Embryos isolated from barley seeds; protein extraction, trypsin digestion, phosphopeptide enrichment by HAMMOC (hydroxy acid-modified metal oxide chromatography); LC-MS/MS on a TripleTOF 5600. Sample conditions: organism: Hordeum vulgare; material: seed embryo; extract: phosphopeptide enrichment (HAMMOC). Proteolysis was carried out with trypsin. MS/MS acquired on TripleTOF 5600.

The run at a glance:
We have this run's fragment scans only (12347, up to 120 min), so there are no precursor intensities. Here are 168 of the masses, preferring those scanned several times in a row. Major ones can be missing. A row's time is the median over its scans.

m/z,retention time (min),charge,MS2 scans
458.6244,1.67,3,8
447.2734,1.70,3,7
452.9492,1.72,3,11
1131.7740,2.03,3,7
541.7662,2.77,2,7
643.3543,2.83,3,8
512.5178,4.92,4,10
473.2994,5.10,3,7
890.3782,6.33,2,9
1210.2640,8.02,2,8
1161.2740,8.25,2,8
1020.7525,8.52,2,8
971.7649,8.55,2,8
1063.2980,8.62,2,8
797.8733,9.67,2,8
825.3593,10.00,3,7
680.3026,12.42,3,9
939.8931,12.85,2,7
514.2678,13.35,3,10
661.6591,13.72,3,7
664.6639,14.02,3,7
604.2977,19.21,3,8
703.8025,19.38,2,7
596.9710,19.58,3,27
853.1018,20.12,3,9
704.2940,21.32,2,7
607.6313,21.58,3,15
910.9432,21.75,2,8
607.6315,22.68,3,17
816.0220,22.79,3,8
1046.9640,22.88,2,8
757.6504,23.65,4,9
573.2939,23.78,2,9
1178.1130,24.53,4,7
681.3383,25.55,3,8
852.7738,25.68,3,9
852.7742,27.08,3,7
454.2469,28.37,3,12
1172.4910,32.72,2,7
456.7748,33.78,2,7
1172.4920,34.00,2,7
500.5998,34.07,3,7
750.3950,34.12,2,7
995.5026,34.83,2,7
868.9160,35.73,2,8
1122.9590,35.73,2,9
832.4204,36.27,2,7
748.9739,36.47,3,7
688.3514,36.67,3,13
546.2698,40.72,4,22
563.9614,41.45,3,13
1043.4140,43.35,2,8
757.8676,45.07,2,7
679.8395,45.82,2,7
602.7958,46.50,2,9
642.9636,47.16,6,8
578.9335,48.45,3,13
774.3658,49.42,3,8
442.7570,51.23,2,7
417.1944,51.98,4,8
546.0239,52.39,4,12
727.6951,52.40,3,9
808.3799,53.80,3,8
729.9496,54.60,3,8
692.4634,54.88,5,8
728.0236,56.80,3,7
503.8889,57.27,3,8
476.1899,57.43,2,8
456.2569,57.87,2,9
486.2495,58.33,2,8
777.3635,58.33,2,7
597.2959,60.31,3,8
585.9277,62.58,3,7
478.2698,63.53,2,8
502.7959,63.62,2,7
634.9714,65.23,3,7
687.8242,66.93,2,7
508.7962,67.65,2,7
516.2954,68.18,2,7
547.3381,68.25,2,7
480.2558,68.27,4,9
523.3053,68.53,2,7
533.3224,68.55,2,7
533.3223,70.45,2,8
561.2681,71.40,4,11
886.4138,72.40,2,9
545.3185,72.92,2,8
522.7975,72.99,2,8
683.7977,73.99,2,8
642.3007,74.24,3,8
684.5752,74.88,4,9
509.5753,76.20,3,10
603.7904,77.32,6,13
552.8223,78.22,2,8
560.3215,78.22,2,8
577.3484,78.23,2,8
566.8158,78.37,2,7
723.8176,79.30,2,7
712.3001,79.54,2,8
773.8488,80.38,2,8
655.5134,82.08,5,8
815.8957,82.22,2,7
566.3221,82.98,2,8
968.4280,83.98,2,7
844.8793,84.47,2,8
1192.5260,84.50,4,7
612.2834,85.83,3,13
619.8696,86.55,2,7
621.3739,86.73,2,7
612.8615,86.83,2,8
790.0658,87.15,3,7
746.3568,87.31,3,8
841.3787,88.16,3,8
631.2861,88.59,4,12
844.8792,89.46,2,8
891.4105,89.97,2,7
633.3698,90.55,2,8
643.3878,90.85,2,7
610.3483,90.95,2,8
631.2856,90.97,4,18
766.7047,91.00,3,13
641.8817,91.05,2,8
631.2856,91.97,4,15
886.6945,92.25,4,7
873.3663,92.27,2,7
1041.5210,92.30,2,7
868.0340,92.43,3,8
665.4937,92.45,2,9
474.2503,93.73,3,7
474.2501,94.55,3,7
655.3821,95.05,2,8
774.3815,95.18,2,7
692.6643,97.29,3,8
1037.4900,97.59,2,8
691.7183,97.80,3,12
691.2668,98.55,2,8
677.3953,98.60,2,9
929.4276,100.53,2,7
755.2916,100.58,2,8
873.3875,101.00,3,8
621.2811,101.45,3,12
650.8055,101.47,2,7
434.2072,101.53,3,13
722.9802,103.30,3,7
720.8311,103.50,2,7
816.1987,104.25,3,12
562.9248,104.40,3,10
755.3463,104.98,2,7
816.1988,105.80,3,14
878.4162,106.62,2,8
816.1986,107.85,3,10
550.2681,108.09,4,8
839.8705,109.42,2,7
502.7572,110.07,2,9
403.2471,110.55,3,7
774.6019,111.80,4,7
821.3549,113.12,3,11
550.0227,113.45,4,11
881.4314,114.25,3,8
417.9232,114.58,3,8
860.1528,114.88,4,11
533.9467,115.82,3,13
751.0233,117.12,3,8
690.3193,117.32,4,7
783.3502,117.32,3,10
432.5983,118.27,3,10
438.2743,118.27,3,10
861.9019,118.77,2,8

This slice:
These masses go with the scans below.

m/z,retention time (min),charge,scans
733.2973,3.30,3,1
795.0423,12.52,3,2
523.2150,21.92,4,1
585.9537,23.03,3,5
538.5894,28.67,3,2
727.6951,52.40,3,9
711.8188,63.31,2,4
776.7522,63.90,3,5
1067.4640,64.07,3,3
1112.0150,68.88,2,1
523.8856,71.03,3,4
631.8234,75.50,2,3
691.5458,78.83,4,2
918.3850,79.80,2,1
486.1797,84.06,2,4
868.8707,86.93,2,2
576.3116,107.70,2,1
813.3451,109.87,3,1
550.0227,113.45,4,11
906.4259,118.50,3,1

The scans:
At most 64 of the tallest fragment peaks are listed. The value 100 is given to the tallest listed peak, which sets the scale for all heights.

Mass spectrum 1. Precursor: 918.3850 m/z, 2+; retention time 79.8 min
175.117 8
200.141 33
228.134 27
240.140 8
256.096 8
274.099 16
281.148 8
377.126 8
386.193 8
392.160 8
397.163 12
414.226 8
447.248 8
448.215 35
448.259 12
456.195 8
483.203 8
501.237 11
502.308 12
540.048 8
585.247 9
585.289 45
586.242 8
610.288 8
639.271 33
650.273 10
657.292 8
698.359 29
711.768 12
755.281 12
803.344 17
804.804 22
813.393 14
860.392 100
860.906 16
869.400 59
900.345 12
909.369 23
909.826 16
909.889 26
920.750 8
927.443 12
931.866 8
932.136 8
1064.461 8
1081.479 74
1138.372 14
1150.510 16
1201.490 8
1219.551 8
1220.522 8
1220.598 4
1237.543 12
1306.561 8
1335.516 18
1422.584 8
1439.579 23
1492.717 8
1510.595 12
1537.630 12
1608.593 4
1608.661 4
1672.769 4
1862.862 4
Rank 1: NIADSSS[Phospho]PGNDIHGSER
ID confidence: high, 95%
Close rivals: none
Fragment assignments: precursor-H3PO4++ = 869.400 | y4 = 448.215 | a2 = 200.141 | y6 = 698.359 | b2 = 228.134 | precursor-H2O++ = 909.369 | y15++ = 804.804 | y12 = 1335.516 | y11-H3PO4 = 1150.510 | y7 = 813.393 | y8 = 927.443 | y12-H3PO4 = 1237.543 | b5 = 501.237 | y10-NH3 = 1064.461 | y1 = 175.117 | b7-H3PO4 = 657.292 | y13 = 1422.584

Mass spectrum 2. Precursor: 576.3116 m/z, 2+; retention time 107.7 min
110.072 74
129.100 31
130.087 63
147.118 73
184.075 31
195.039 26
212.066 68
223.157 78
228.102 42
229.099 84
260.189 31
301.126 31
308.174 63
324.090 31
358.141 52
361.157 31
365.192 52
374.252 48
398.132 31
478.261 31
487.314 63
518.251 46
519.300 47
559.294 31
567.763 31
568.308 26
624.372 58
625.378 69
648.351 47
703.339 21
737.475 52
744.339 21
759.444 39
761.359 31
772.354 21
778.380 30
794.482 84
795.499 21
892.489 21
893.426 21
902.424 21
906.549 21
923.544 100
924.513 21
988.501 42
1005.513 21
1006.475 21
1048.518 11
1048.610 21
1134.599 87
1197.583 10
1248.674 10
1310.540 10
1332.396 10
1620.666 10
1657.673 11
Rank 1: NNEGIHINLK
ID confidence: very high, 99%
Close rivals: none
Fragment assignments: y8 = 923.544 | b2 = 229.099 | y7 = 794.482 | immonium H = 110.072 | b2-NH3 = 212.066 | internal GIH = 308.174 | y1-NH3 = 130.087 | y5 = 624.372 | b3 = 358.141 | y6 = 737.475 | y9++ = 519.300 | b9-NH3 = 988.501 | b4-NH3 = 398.132 | b7-NH3 = 761.359 | b7 = 778.380 | b9 = 1005.513

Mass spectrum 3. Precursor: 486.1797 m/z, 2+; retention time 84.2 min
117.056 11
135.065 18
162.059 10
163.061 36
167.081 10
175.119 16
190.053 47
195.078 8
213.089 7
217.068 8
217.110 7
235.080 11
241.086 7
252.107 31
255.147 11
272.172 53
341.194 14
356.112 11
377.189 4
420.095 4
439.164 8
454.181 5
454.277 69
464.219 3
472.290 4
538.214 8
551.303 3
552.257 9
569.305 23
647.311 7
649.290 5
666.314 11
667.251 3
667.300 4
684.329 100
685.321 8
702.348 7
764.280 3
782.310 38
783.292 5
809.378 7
Rank 1: [Acetyl]-M[Oxidation]DDLS[Phospho]PR
ID confidence: very high, 99%
Close rivals: none
Fragment assignments: y6-H3PO4 = 684.329 | y4-H3PO4 = 454.277 | y2 = 272.172 | b1 = 190.053 | y6 = 782.310 | y5-H3PO4 = 569.305 | y1 = 175.119 | y3-H3PO4 = 341.194 | y2-NH3 = 255.147 | b3-CH4SO = 356.112 | a1 = 162.059 | y4 = 552.257 | y3 = 439.164 | precursor-CH4SO++ = 454.181

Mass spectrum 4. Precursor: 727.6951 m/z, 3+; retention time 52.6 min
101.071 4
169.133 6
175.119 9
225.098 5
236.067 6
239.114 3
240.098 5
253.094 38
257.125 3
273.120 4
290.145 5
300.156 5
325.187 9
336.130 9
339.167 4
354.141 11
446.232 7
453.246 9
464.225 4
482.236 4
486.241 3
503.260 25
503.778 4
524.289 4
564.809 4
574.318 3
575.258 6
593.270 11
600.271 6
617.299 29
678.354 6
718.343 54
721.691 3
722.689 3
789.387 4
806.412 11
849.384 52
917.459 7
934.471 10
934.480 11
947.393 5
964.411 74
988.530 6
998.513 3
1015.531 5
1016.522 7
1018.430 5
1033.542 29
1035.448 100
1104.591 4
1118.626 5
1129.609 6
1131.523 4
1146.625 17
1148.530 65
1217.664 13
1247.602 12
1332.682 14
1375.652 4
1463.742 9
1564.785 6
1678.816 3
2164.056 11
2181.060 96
Rank 1: DHTKPVQQVLADMTNGGVDR
ID confidence: very high, 99%
Close rivals: none
Fragment assignments: y10 = 1035.448 | precursor = 2181.060 | y9 = 964.411 | y11 = 1148.530 | y7 = 718.343 | y8 = 849.384 | b2 = 253.094 | b9 = 1033.542 | y6 = 617.299 | y5 = 503.260 | b10 = 1146.625 | b12 = 1332.682 | b11 = 1217.664 | y12 = 1247.602 | b3 = 354.141 | b7 = 806.412 | b8 = 934.471 | b3-H2O = 336.130 | b13 = 1463.742 | internal PVQ = 325.187 | internal PVQQ = 453.246 | y1 = 175.119 | b9-NH3 = 1016.522 | y4 = 446.232 | b8-NH3 = 917.459 | b14 = 1564.785 | b10-NH3 = 1129.609 | y6-NH3 = 600.271 | b6 = 678.354 | y10-NH3 = 1018.430 | a10 = 1118.626 | internal LAD = 300.156 | y9-NH3 = 947.393 | b9-H2O = 1015.531 | y2 = 290.145 | a2 = 225.098 | b4 = 482.236 | b10-H2O++ = 564.809 | b4-H2O = 464.225 | y2-NH3 = 273.120 | y11-NH3 = 1131.523 | immonium Q = 101.071 | b7-NH3 = 789.387 | y13 = 1375.652 | internal HT = 239.114 | precursor-H2O+++ = 721.691 | internal QQ = 257.125 | b15 = 1678.816

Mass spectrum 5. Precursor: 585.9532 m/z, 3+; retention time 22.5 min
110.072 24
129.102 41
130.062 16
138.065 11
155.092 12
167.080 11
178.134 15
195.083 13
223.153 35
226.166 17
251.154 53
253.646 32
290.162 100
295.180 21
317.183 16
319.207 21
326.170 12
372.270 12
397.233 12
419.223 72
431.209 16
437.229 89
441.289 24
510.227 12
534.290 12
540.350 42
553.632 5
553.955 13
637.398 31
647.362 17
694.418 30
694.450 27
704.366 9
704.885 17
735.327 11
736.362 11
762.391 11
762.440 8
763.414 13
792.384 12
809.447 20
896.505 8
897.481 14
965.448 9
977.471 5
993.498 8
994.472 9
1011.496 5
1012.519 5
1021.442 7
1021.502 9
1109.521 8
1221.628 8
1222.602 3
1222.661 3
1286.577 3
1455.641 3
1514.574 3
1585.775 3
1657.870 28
Rank 1: HIWPLDSDGPVS[Phospho]PKK
ID confidence: very high, 99%
Close rivals: none
Fragment assignments: b3 = 437.229 | b3-H2O = 419.223 | b2 = 251.154 | y5-H3PO4 = 540.350 | y1-H2O = 129.102 | a2 = 223.153 | y6-H3PO4 = 637.398 | y7-H3PO4 = 694.418 | y4-H3PO4 = 441.289 | immonium H = 110.072 | y6-H3PO4++ = 319.207 | y8-H3PO4 = 809.447 | b5 = 647.362 | b4 = 534.290 | b6 = 762.391 | y13-H3PO4++ = 704.366 | y9 = 994.472 | y12-H3PO4 = 1221.628 | y10-H3PO4 = 1011.496

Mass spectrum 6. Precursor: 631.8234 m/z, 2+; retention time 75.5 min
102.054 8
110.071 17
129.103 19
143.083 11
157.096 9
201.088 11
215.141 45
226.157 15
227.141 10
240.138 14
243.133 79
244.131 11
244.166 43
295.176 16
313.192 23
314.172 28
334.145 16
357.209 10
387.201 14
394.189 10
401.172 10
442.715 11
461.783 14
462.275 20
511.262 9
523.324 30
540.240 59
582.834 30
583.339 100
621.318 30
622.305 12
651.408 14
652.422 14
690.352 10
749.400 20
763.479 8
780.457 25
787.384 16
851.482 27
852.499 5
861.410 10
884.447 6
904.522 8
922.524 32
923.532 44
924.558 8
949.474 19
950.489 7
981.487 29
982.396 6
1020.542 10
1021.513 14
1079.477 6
Rank 1: LEAAEKPLS[Phospho]PK
ID confidence: very high, 99%
Close rivals: none
Fragment assignments: b2 = 243.133 | a2 = 215.141 | y2 = 244.166 | y9-H3PO4 = 922.524 | y5-H3PO4 = 523.324 | precursor-H3PO4++ = 582.834 | b3 = 314.172 | y7-H3PO4 = 780.457 | y3-H3PO4 = 313.192 | y6 = 749.400 | y1-H2O = 129.103 | y8 = 949.474 | y2-H2O = 226.157 | y6-H3PO4 = 651.408 | internal EA = 201.088 | internal AA = 143.083 | y2-NH3 = 227.141 | y7-NH3 = 861.410 | immonium E = 102.054 | b8 = 852.499

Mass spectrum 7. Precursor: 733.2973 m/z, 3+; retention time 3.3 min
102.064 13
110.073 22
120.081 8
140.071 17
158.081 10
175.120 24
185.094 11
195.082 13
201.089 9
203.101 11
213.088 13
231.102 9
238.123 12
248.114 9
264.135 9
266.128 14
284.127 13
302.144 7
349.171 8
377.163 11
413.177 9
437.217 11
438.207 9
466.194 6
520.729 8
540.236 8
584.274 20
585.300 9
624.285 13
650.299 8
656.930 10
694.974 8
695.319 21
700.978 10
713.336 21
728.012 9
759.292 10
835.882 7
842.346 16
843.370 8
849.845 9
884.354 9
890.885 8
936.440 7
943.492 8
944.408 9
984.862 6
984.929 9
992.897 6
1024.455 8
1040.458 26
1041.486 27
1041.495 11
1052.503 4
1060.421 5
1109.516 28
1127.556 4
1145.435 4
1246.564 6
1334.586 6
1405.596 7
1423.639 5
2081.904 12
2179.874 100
Rank 1: ETAEAGHASHS[Phospho]PTEEFFDR
ID confidence: moderate, 80%
Close rivals: ETAEAGHAS[Phospho]HSPTEEFFDR (very low, 10%)
Localization is not certain.
Fragment assignments for the first candidate: y8 = 1040.458 | y1 = 175.120 | immonium H = 110.073 | y5-H2O = 695.319 | y5 = 713.336 | y4 = 584.274 | b2-H2O = 213.088 | b3-H2O = 284.127 | y3 = 437.217 | a2 = 203.101 | b2 = 231.102 | y15++ = 884.354 | y6-NH3++ = 413.177 | immonium F = 120.081 | y8++ = 520.729 | y10-H3PO4 = 1246.564

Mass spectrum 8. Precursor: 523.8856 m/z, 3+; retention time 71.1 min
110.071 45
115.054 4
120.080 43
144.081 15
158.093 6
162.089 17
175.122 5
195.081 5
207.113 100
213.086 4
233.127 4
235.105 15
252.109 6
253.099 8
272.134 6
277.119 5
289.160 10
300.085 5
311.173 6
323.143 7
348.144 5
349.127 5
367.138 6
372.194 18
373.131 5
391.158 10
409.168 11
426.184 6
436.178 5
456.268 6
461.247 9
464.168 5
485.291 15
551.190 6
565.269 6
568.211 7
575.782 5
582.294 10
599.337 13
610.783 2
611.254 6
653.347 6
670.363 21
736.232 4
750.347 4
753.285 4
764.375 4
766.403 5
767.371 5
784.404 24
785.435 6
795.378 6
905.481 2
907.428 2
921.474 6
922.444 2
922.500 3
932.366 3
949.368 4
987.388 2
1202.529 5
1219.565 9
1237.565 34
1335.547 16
Rank 1: SFSNDHNANLT[Phospho]NR
ID confidence: very high, 99%
Close rivals: none
Fragment assignments: a2 = 207.113 | immonium H = 110.071 | immonium F = 120.080 | y11-H3PO4 = 1237.565 | y7-H3PO4 = 784.404 | y6-H3PO4 = 670.363 | y3-H3PO4 = 372.194 | y11 = 1335.547 | b2 = 235.105 | y4-H3PO4 = 485.291 | y5-H3PO4 = 599.337 | y2 = 289.160 | internal HNA = 323.143 | y2-NH3 = 272.134 | internal HN = 252.109 | y1-NH3 = 158.093 | y8-H3PO4 = 921.474 | b4 = 436.178 | y10-H3PO4++ = 575.782 | y1 = 175.122 | b9 = 987.388

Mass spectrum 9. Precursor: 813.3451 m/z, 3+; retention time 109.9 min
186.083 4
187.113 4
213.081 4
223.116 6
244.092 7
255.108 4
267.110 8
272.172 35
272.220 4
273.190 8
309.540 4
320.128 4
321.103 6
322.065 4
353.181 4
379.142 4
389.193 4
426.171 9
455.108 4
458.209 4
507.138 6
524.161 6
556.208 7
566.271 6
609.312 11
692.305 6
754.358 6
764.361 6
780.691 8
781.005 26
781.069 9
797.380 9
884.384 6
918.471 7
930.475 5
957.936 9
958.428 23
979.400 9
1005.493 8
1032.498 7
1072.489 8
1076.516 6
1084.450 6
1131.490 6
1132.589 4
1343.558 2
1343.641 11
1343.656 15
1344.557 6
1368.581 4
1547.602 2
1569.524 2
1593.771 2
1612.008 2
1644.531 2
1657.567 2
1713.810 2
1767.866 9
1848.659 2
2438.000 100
Rank 1: ANS[Phospho]GNFSSSYPDVNTAHAHEPR
ID confidence: high, 85%
Close rivals: none
Fragment assignments: y2 = 272.172 | y5 = 609.312 | y12 = 1343.641 | y14++ = 797.380 | b5-H3PO4 = 426.171 | y17++ = 957.936 | precursor-H3PO4+++ = 780.691 | y8 = 918.471 | y9 = 1032.498 | b3-H3PO4 = 255.108 | y14 = 1593.771

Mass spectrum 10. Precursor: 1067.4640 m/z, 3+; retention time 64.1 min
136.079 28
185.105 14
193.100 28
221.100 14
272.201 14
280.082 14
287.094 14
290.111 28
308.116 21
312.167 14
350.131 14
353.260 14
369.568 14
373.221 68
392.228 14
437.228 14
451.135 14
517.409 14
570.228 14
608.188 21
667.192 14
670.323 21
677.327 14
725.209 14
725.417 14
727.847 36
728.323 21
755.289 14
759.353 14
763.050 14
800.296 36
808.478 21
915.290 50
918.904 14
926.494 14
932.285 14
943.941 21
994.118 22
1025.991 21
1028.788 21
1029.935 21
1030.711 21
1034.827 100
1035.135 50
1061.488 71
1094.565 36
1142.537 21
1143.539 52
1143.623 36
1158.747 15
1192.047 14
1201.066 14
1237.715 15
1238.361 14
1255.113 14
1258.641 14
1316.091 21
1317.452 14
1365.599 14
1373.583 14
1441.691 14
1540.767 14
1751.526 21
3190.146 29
Rank 1: GYSFDDDDPFGTGPFKPSKPSTETSS[Phospho]PTR
ID confidence: low, 40%
Close rivals: GYSFDDDDPFGTGPFKPSKPSTETS[Phospho]SPTR (very low, 5%); GYSFDDDDPFGTGPFKPS[Phospho]KPSTETSSPTR (very low, 5%)
Localization is not certain.
Fragment assignments for the first candidate: y3 = 373.221 | y21++ = 1143.539 | b8 = 915.290 | y21-H3PO4++ = 1094.565 | immonium Y = 136.079 | a2 = 193.100 | b3-H2O = 290.111 | y24++ = 1316.091 | b5 = 570.228 | y7-H3PO4 = 759.353 | y22-H2O++ = 1192.047 | y22++ = 1201.066 | b26-H3PO4++ = 1365.599 | y25++ = 1373.583

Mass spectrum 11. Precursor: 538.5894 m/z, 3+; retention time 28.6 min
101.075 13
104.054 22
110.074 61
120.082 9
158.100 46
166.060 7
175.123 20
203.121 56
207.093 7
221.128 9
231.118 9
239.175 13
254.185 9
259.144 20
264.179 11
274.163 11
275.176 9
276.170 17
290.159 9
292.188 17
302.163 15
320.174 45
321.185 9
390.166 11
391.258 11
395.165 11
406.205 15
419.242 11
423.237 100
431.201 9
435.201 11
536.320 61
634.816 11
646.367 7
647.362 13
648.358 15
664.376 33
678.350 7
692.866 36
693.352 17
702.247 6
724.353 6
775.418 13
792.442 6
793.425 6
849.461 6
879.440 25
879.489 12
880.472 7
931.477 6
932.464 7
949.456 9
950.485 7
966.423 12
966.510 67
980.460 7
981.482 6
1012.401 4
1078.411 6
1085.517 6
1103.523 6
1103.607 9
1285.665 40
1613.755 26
Rank 1: MVS[Phospho]IHSSQQIFTR
ID confidence: very high, 98%
Close rivals: none
Fragment assignments: y3 = 423.237 | y8 = 966.510 | y4 = 536.320 | immonium H = 110.074 | a2 = 203.121 | y11-H3PO4 = 1285.665 | y12-H3PO4++ = 692.866 | y5 = 664.376 | precursor = 1613.755 | immonium M = 104.054 | y2-NH3 = 259.144 | y1 = 175.123 | y2 = 276.170 | y3-NH3 = 406.205 | y5-NH3 = 647.362 | y6-NH3 = 775.418 | y7 = 879.489 | immonium F = 120.082 | b2 = 231.118 | y5-H2O = 646.367 | b9-H3PO4 = 980.460 | b7-H3PO4 = 724.353 | y6 = 792.442

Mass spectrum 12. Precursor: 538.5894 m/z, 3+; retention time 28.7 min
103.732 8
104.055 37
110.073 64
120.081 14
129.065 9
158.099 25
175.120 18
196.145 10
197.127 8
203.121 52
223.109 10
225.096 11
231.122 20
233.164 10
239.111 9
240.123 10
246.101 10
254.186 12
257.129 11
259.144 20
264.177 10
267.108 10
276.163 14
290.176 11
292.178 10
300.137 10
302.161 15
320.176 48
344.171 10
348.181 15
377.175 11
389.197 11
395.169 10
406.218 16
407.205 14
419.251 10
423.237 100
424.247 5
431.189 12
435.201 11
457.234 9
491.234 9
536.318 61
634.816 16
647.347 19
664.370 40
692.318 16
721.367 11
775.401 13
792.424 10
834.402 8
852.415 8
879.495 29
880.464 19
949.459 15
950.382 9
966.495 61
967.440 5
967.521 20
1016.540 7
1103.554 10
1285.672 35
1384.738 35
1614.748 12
Same precursor as scan 11 and at about the same time. The peaks in common include scan 11's y1, y2, y3, y4, y5, y6 and y8.
Rank 1: MVS[Phospho]IHSSQQIFTR
ID confidence: very high, 99%
Close rivals: none
Fragment assignments: y3 = 423.237 | immonium H = 110.073 | y4 = 536.318 | y8 = 966.495 | a2 = 203.121 | y5 = 664.370 | immonium M = 104.055 | y11-H3PO4 = 1285.672 | y12-H3PO4 = 1384.738 | y2-NH3 = 259.144 | y5-NH3 = 647.347 | y1 = 175.120 | y10+++ = 406.218 | y11++ = 692.318 | y8-NH3 = 949.459 | immonium F = 120.081 | y2 = 276.163 | y6-NH3 = 775.401 | internal SSQQ = 431.189 | internal HS = 225.096 | b3-H3PO4 = 300.137 | y9 = 1103.554 | y6 = 792.424 | b8 = 950.382 | b8-H3PO4 = 852.415

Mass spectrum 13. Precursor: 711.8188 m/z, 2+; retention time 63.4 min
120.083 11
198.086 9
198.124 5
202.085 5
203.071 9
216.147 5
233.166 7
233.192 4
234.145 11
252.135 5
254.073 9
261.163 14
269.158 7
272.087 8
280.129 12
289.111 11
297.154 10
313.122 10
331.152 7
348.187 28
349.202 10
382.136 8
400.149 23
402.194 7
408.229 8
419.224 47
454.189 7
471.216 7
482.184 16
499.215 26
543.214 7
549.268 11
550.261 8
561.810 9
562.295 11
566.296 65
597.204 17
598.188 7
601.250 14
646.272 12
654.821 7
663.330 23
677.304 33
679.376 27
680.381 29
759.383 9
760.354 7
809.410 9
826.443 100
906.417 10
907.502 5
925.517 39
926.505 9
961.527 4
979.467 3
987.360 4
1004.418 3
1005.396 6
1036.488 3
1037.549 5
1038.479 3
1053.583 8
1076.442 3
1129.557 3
Rank 1: SDS[Phospho]QVFLFANSK
ID confidence: high, 85%
Close rivals: S[Phospho]DSQVFLFANSK (very low, 15%)
Localization is not certain.
Fragment assignments for the first candidate: y7 = 826.443 | y5 = 566.296 | y4 = 419.224 | y8 = 925.517 | y3 = 348.187 | y6 = 679.376 | b5-H3PO4 = 499.215 | b4-H3PO4 = 400.149 | internal FL = 261.163 | b6-H3PO4 = 646.272 | immonium F = 120.083 | y2 = 234.145 | y5-NH3 = 549.268 | y10-H3PO4++ = 561.810 | y7-NH3 = 809.410 | internal FLF = 408.229 | b3-H3PO4 = 272.087 | y9 = 1053.583 | y4-NH3 = 402.194 | internal FL-CO = 233.166 | y8-H2O = 907.502 | internal NS = 202.085 | b8 = 1004.418

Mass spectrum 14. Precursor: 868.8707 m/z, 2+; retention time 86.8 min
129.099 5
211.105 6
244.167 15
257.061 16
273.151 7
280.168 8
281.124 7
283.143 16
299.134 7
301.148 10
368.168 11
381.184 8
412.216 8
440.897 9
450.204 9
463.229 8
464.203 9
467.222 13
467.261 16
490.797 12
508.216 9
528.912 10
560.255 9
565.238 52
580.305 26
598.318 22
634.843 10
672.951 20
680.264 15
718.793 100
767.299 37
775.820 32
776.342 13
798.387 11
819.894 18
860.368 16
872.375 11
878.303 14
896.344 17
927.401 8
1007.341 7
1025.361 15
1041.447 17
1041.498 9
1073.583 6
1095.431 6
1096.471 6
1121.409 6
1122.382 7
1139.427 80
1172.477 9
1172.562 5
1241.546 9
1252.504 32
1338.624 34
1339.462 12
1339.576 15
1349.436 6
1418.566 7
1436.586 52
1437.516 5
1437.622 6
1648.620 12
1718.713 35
Rank 1: VSNPSINEESDGPS[Phospho]PK
ID confidence: very high, 99%
Close rivals: none
Fragment assignments: y13++ = 718.793 | y10 = 1139.427 | y13 = 1436.586 | y5 = 565.238 | y7 = 767.299 | y13-H3PO4 = 1338.624 | y14++ = 775.820 | y11 = 1252.504 | b6-H2O = 580.305 | b6 = 598.318 | precursor-H3PO4++ = 819.894 | y10-H3PO4 = 1041.447 | y8 = 896.344 | precursor-NH3++ = 860.368 | b3-H2O = 283.143 | y5-H3PO4 = 467.261 | y2 = 244.167 | y6 = 680.264 | b5-H2O = 467.222 | b3 = 301.148 | y9-H3PO4++ = 464.203 | y4 = 508.216 | y12-H3PO4 = 1241.546 | y9-H3PO4 = 927.401 | b4-NH3 = 381.184 | internal NPSI = 412.216 | y10-NH3 = 1122.382 | a3 = 273.151 | internal SNP-H2O = 281.124 | internal SNP = 299.134 | y13-H2O = 1418.566 | y10-H2O = 1121.409

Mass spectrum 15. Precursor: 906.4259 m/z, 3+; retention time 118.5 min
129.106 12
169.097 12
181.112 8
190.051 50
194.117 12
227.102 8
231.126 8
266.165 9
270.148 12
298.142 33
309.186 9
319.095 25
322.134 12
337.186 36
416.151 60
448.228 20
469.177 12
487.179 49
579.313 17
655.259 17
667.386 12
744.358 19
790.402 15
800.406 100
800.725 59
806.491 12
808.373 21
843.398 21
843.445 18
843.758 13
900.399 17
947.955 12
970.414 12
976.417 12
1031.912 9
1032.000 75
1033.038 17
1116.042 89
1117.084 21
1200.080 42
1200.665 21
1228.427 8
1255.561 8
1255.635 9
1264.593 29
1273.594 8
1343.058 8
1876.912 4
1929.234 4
Rank 1: [Acetyl]-M[Oxidation]EPAPAPAPATASPDPAPRS[Phospho]PAPSPAK
ID confidence: low, 60%
Close rivals: [Acetyl]-M[Oxidation]EPAPAPAPATASPDPAPRSPAPS[Phospho]PAK (very low, 30%)
Localization is not certain.
Fragment assignments for the first candidate: y23++ = 1116.042 | y21++ = 1032.000 | b3 = 416.151 | b1 = 190.051 | b4 = 487.179 | y25++ = 1200.080 | internal PAPA = 337.186 | internal EPA = 298.142 | y26++ = 1264.593 | b2 = 319.095 | y12-H3PO4++ = 579.313 | internal PA = 169.097 | b4-H2O = 469.177 | y7 = 667.386 | y19++ = 947.955 | y12 = 1255.635 | internal EP = 227.102 | y19-H2O = 1876.912

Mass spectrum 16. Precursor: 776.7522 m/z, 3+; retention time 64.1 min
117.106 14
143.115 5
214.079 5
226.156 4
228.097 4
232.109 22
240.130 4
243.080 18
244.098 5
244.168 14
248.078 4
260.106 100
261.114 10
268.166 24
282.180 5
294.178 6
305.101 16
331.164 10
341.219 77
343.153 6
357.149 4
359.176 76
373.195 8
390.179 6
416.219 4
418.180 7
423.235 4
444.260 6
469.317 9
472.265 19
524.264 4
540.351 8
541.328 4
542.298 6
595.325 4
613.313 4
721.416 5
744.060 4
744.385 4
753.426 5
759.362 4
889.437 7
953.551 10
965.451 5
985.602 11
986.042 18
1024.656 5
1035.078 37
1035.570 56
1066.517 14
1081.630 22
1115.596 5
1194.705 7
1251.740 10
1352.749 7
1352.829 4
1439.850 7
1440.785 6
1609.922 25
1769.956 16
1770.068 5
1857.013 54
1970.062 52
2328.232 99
Rank 1: VC[Carbamidomethyl]VLSC[Carbamidomethyl]GISTGLGASINVAKPPK
ID confidence: very high, 99%
Close rivals: none
Fragment assignments: b2 = 260.106 | y3 = 341.219 | b3 = 359.176 | y19 = 1857.013 | y20 = 1970.062 | y21++ = 1035.078 | y17 = 1609.922 | y11 = 1081.630 | a2 = 232.109 | b4 = 472.265 | y18 = 1769.956 | y2 = 244.168 | y13 = 1251.740 | y4 = 469.317 | y5 = 540.351 | y15 = 1439.850 | y12 = 1194.705 | b8 = 889.437 | internal LSC[Carbamidomethyl]G = 418.180 | y2-H2O = 226.156 | y11++ = 541.328

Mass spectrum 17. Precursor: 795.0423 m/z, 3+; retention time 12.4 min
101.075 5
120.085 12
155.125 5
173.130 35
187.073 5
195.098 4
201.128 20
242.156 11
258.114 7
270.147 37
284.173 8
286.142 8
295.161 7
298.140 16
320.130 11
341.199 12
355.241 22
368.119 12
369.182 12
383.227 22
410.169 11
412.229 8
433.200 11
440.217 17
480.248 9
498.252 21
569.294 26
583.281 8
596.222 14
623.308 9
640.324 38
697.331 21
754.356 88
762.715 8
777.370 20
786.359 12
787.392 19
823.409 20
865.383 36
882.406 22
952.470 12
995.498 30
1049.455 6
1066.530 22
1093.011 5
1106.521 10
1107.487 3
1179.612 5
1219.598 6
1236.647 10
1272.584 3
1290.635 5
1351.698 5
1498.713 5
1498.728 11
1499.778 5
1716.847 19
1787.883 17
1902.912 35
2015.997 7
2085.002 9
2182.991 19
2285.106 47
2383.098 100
Rank 1: SLS[Phospho]LDAAFFDGLALQGGGGGGAGHK
ID confidence: moderate, 80%
Close rivals: S[Phospho]LSLDAAFFDGLALQGGGGGGAGHK (very low, 20%)
Localization is not certain.
Fragment assignments for the first candidate: precursor = 2383.098 | y10 = 754.356 | y8 = 640.324 | b3-H3PO4 = 270.147 | y11-NH3 = 865.383 | y21 = 1902.912 | a2 = 173.130 | y12 = 995.498 | b6-H3PO4 = 569.294 | b4-H3PO4 = 383.227 | y11 = 882.406 | y13 = 1066.530 | y9 = 697.331 | y12++ = 498.252 | y18++ = 823.409 | y19 = 1716.847 | y23 = 2182.991 | b8-H3PO4 = 787.392 | y20 = 1787.883 | b5 = 596.222 | y3 = 341.199 | b3 = 368.119 | internal FFD = 410.169 | y11-NH3++ = 433.200 | y17 = 1498.728 | b11-H3PO4 = 1106.521 | y15 = 1236.647 | y23-H3PO4 = 2085.002 | y4 = 412.229 | y2 = 284.173 | y22 = 2015.997 | b12-H3PO4 = 1219.598 | y14 = 1179.612 | b13-H3PO4 = 1290.635 | internal DA = 187.073

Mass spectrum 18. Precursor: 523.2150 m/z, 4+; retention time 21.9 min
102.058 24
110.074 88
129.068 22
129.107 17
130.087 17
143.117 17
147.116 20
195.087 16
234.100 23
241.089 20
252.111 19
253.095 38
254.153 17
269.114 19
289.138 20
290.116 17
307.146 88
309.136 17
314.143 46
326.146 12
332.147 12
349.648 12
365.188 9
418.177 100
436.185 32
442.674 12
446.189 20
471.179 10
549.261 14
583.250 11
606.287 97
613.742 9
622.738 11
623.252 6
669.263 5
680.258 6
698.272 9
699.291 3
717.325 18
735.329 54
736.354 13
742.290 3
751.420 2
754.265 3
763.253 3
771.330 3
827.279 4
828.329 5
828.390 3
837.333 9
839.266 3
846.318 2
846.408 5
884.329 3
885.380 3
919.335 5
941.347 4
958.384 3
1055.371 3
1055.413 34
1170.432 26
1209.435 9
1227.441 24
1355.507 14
Rank 1: GGHGHHDEGGNDGQEGIEC[Carbamidomethyl]K
ID confidence: very high, 99%
Close rivals: none
Fragment assignments: y3-H2O = 418.177 | y5 = 606.287 | y2 = 307.146 | immonium H = 110.074 | y6 = 735.329 | internal HD = 253.095 | b11 = 1055.413 | y3 = 436.185 | b12 = 1170.432 | b13 = 1227.441 | b3-H2O = 234.100 | b5 = 446.189 | b3 = 252.111 | y6-H2O = 717.325 | b4 = 309.136 | y2-NH3 = 290.116 | y1-NH3 = 130.087 | b6+++ = 195.087 | y4 = 549.261 | b14 = 1355.507 | internal HGH = 332.147 | b9++ = 442.674 | b7++ = 349.648 | b6 = 583.250 | b10++ = 471.179 | b13-H2O = 1209.435 | b7 = 698.272 | y12-H2O++ = 623.252 | b7-H2O = 680.258 | b14-H2O++ = 669.263 | b10 = 941.347 | b9 = 884.329

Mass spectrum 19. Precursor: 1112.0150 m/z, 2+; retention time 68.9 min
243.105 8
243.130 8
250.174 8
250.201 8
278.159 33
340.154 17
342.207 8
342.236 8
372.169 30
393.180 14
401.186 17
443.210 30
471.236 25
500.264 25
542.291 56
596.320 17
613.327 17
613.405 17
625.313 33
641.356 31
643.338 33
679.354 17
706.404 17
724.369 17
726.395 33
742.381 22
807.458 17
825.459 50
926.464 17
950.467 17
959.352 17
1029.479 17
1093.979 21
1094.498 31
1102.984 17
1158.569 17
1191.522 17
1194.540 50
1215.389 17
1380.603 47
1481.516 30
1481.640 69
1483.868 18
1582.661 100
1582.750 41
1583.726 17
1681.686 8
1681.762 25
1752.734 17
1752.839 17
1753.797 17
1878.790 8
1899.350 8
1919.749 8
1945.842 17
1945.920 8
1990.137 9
Rank 1: LEEVAVTTGEEDEDSLLDMK
ID confidence: very high, 98%
Close rivals: none
Fragment assignments: y14 = 1582.661 | y13 = 1481.640 | b5 = 542.291 | y10 = 1194.540 | y12 = 1380.603 | y2 = 278.159 | b6 = 641.356 | b4 = 471.236 | y15 = 1681.762 | y8 = 950.467 | b11 = 1158.569 | b18 = 1945.842 | y3 = 393.180 | b2 = 243.130 | internal LLD = 342.207

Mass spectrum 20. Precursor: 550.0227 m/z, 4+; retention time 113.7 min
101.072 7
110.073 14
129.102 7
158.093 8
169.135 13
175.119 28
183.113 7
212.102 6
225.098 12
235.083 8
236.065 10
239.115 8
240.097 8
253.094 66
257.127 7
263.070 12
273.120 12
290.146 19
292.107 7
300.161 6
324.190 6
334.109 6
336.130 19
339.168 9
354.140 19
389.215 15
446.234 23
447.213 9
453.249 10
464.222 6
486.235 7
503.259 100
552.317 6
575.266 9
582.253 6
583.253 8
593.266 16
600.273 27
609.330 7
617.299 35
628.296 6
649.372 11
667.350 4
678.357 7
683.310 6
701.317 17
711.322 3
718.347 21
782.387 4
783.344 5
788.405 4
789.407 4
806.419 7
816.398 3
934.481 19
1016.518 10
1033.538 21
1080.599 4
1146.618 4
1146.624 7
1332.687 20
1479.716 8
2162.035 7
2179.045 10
Against scan 4, the neutral mass is about 16.00 Da heavier. Shared peaks include scan 4's b10, b12, y1, y2, y4, y5, y6 and y7. Moved by the same mass: scan 4's b13 to 1479.716.
Rank 1: DHTKPVQQVLADM[Oxidation]TNGGVDR
ID confidence: very high, 99%
Close rivals: none
Fragment assignments: y5 = 503.259 | b2 = 253.094 | y6 = 617.299 | y1 = 175.119 | y6-NH3 = 600.273 | y4 = 446.234 | b9 = 1033.538 | y7 = 718.347 | b12 = 1332.687 | y2 = 290.146 | b3-H2O = 336.130 | b3 = 354.140 | b8 = 934.481 | y7-NH3 = 701.317 | y3 = 389.215 | immonium H = 110.073 | y2-NH3 = 273.120 | internal DM[Oxidation] = 263.070 | a2 = 225.098 | b9-NH3 = 1016.518 | y1-NH3 = 158.093 | internal HT = 239.115 | b2-H2O = 235.083 | b13 = 1479.716 | y5-NH3 = 486.235 | b7 = 806.419 | b11++ = 609.330 | b6 = 678.357 | b10 = 1146.624 | immonium Q = 101.072 | internal ADM[Oxidation] = 334.109 | b4-H2O = 464.222 | internal PVQQV = 552.317 | b14-NH3++ = 782.387 | b7-H2O = 788.405

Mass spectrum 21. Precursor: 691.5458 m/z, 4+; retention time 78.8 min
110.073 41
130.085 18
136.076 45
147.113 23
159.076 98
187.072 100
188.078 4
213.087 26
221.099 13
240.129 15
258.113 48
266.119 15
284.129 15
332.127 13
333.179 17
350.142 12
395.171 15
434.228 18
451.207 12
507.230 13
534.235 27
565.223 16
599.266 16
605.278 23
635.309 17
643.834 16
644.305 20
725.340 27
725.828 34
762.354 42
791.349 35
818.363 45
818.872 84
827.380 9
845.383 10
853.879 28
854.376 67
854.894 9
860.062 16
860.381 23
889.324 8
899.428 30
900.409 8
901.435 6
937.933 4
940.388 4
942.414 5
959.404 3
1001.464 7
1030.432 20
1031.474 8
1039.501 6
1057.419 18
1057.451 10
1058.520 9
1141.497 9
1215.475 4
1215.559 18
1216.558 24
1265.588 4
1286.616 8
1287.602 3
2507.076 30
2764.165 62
Rank 1: DAAGQQHT[Phospho]PAAGEYAGTGTHGAEATGEK
ID confidence: high, 90%
Close rivals: none
Fragment assignments: b2 = 187.072 | a2 = 159.076 | y17++ M+1 = 818.872 | b3 = 258.113 | immonium Y = 136.076 | y17++ = 818.363 | y8 = 762.354 | immonium H = 110.073 | b8-H3PO4 = 791.349 | b15-H3PO4++ = 725.828 | y9 = 899.428 | y18++ = 853.879 | y15++ = 725.340 | b13-H3PO4 = 1216.558 | y1 = 147.113 | b10 = 1057.419 | y1-NH3 = 130.085 | y4 = 434.228 | y13 = 1215.559 | y3 = 333.179 | internal HGAE = 395.171 | internal GQQH = 451.207 | y18-NH3++ = 845.383 | y12-NH3 = 1141.497 | y14 = 1286.616 | b8 = 889.324 | y11-H2O = 1039.501 | y20++ = 937.933 | b2 M+1 = 188.078

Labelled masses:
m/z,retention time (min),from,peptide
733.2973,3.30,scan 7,ETAEAGHASHS[Phospho]PTEEFFDR (site uncertain)
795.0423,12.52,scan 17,SLS[Phospho]LDAAFFDGLALQGGGGGGAGHK (site uncertain)
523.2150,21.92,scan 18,GGHGHHDEGGNDGQEGIEC[Carbamidomethyl]K
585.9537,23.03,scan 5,HIWPLDSDGPVS[Phospho]PKK
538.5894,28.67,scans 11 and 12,MVS[Phospho]IHSSQQIFTR
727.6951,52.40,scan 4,DHTKPVQQVLADMTNGGVDR
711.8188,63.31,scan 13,SDS[Phospho]QVFLFANSK (site uncertain)
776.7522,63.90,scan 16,VC[Carbamidomethyl]VLSC[Carbamidomethyl]GISTGLGASINVAKPPK
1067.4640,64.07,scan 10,GYSFDDDDPFGTGPFKPSKPSTETSS[Phospho]PTR (only a guess)
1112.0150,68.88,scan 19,LEEVAVTTGEEDEDSLLDMK
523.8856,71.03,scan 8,SFSNDHNANLT[Phospho]NR
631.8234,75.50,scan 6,LEAAEKPLS[Phospho]PK
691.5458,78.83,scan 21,DAAGQQHT[Phospho]PAAGEYAGTGTHGAEATGEK
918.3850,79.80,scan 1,NIADSSS[Phospho]PGNDIHGSER
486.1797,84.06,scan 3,[Acetyl]-M[Oxidation]DDLS[Phospho]PR
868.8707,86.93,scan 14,VSNPSINEESDGPS[Phospho]PK
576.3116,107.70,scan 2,NNEGIHINLK
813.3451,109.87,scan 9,ANS[Phospho]GNFSSSYPDVNTAHAHEPR
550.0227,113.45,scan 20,DHTKPVQQVLADM[Oxidation]TNGGVDR
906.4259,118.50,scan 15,[Acetyl]-M[Oxidation]EPAPAPAPATASPDPAPRS[Phospho]PAPSPAK (site uncertain)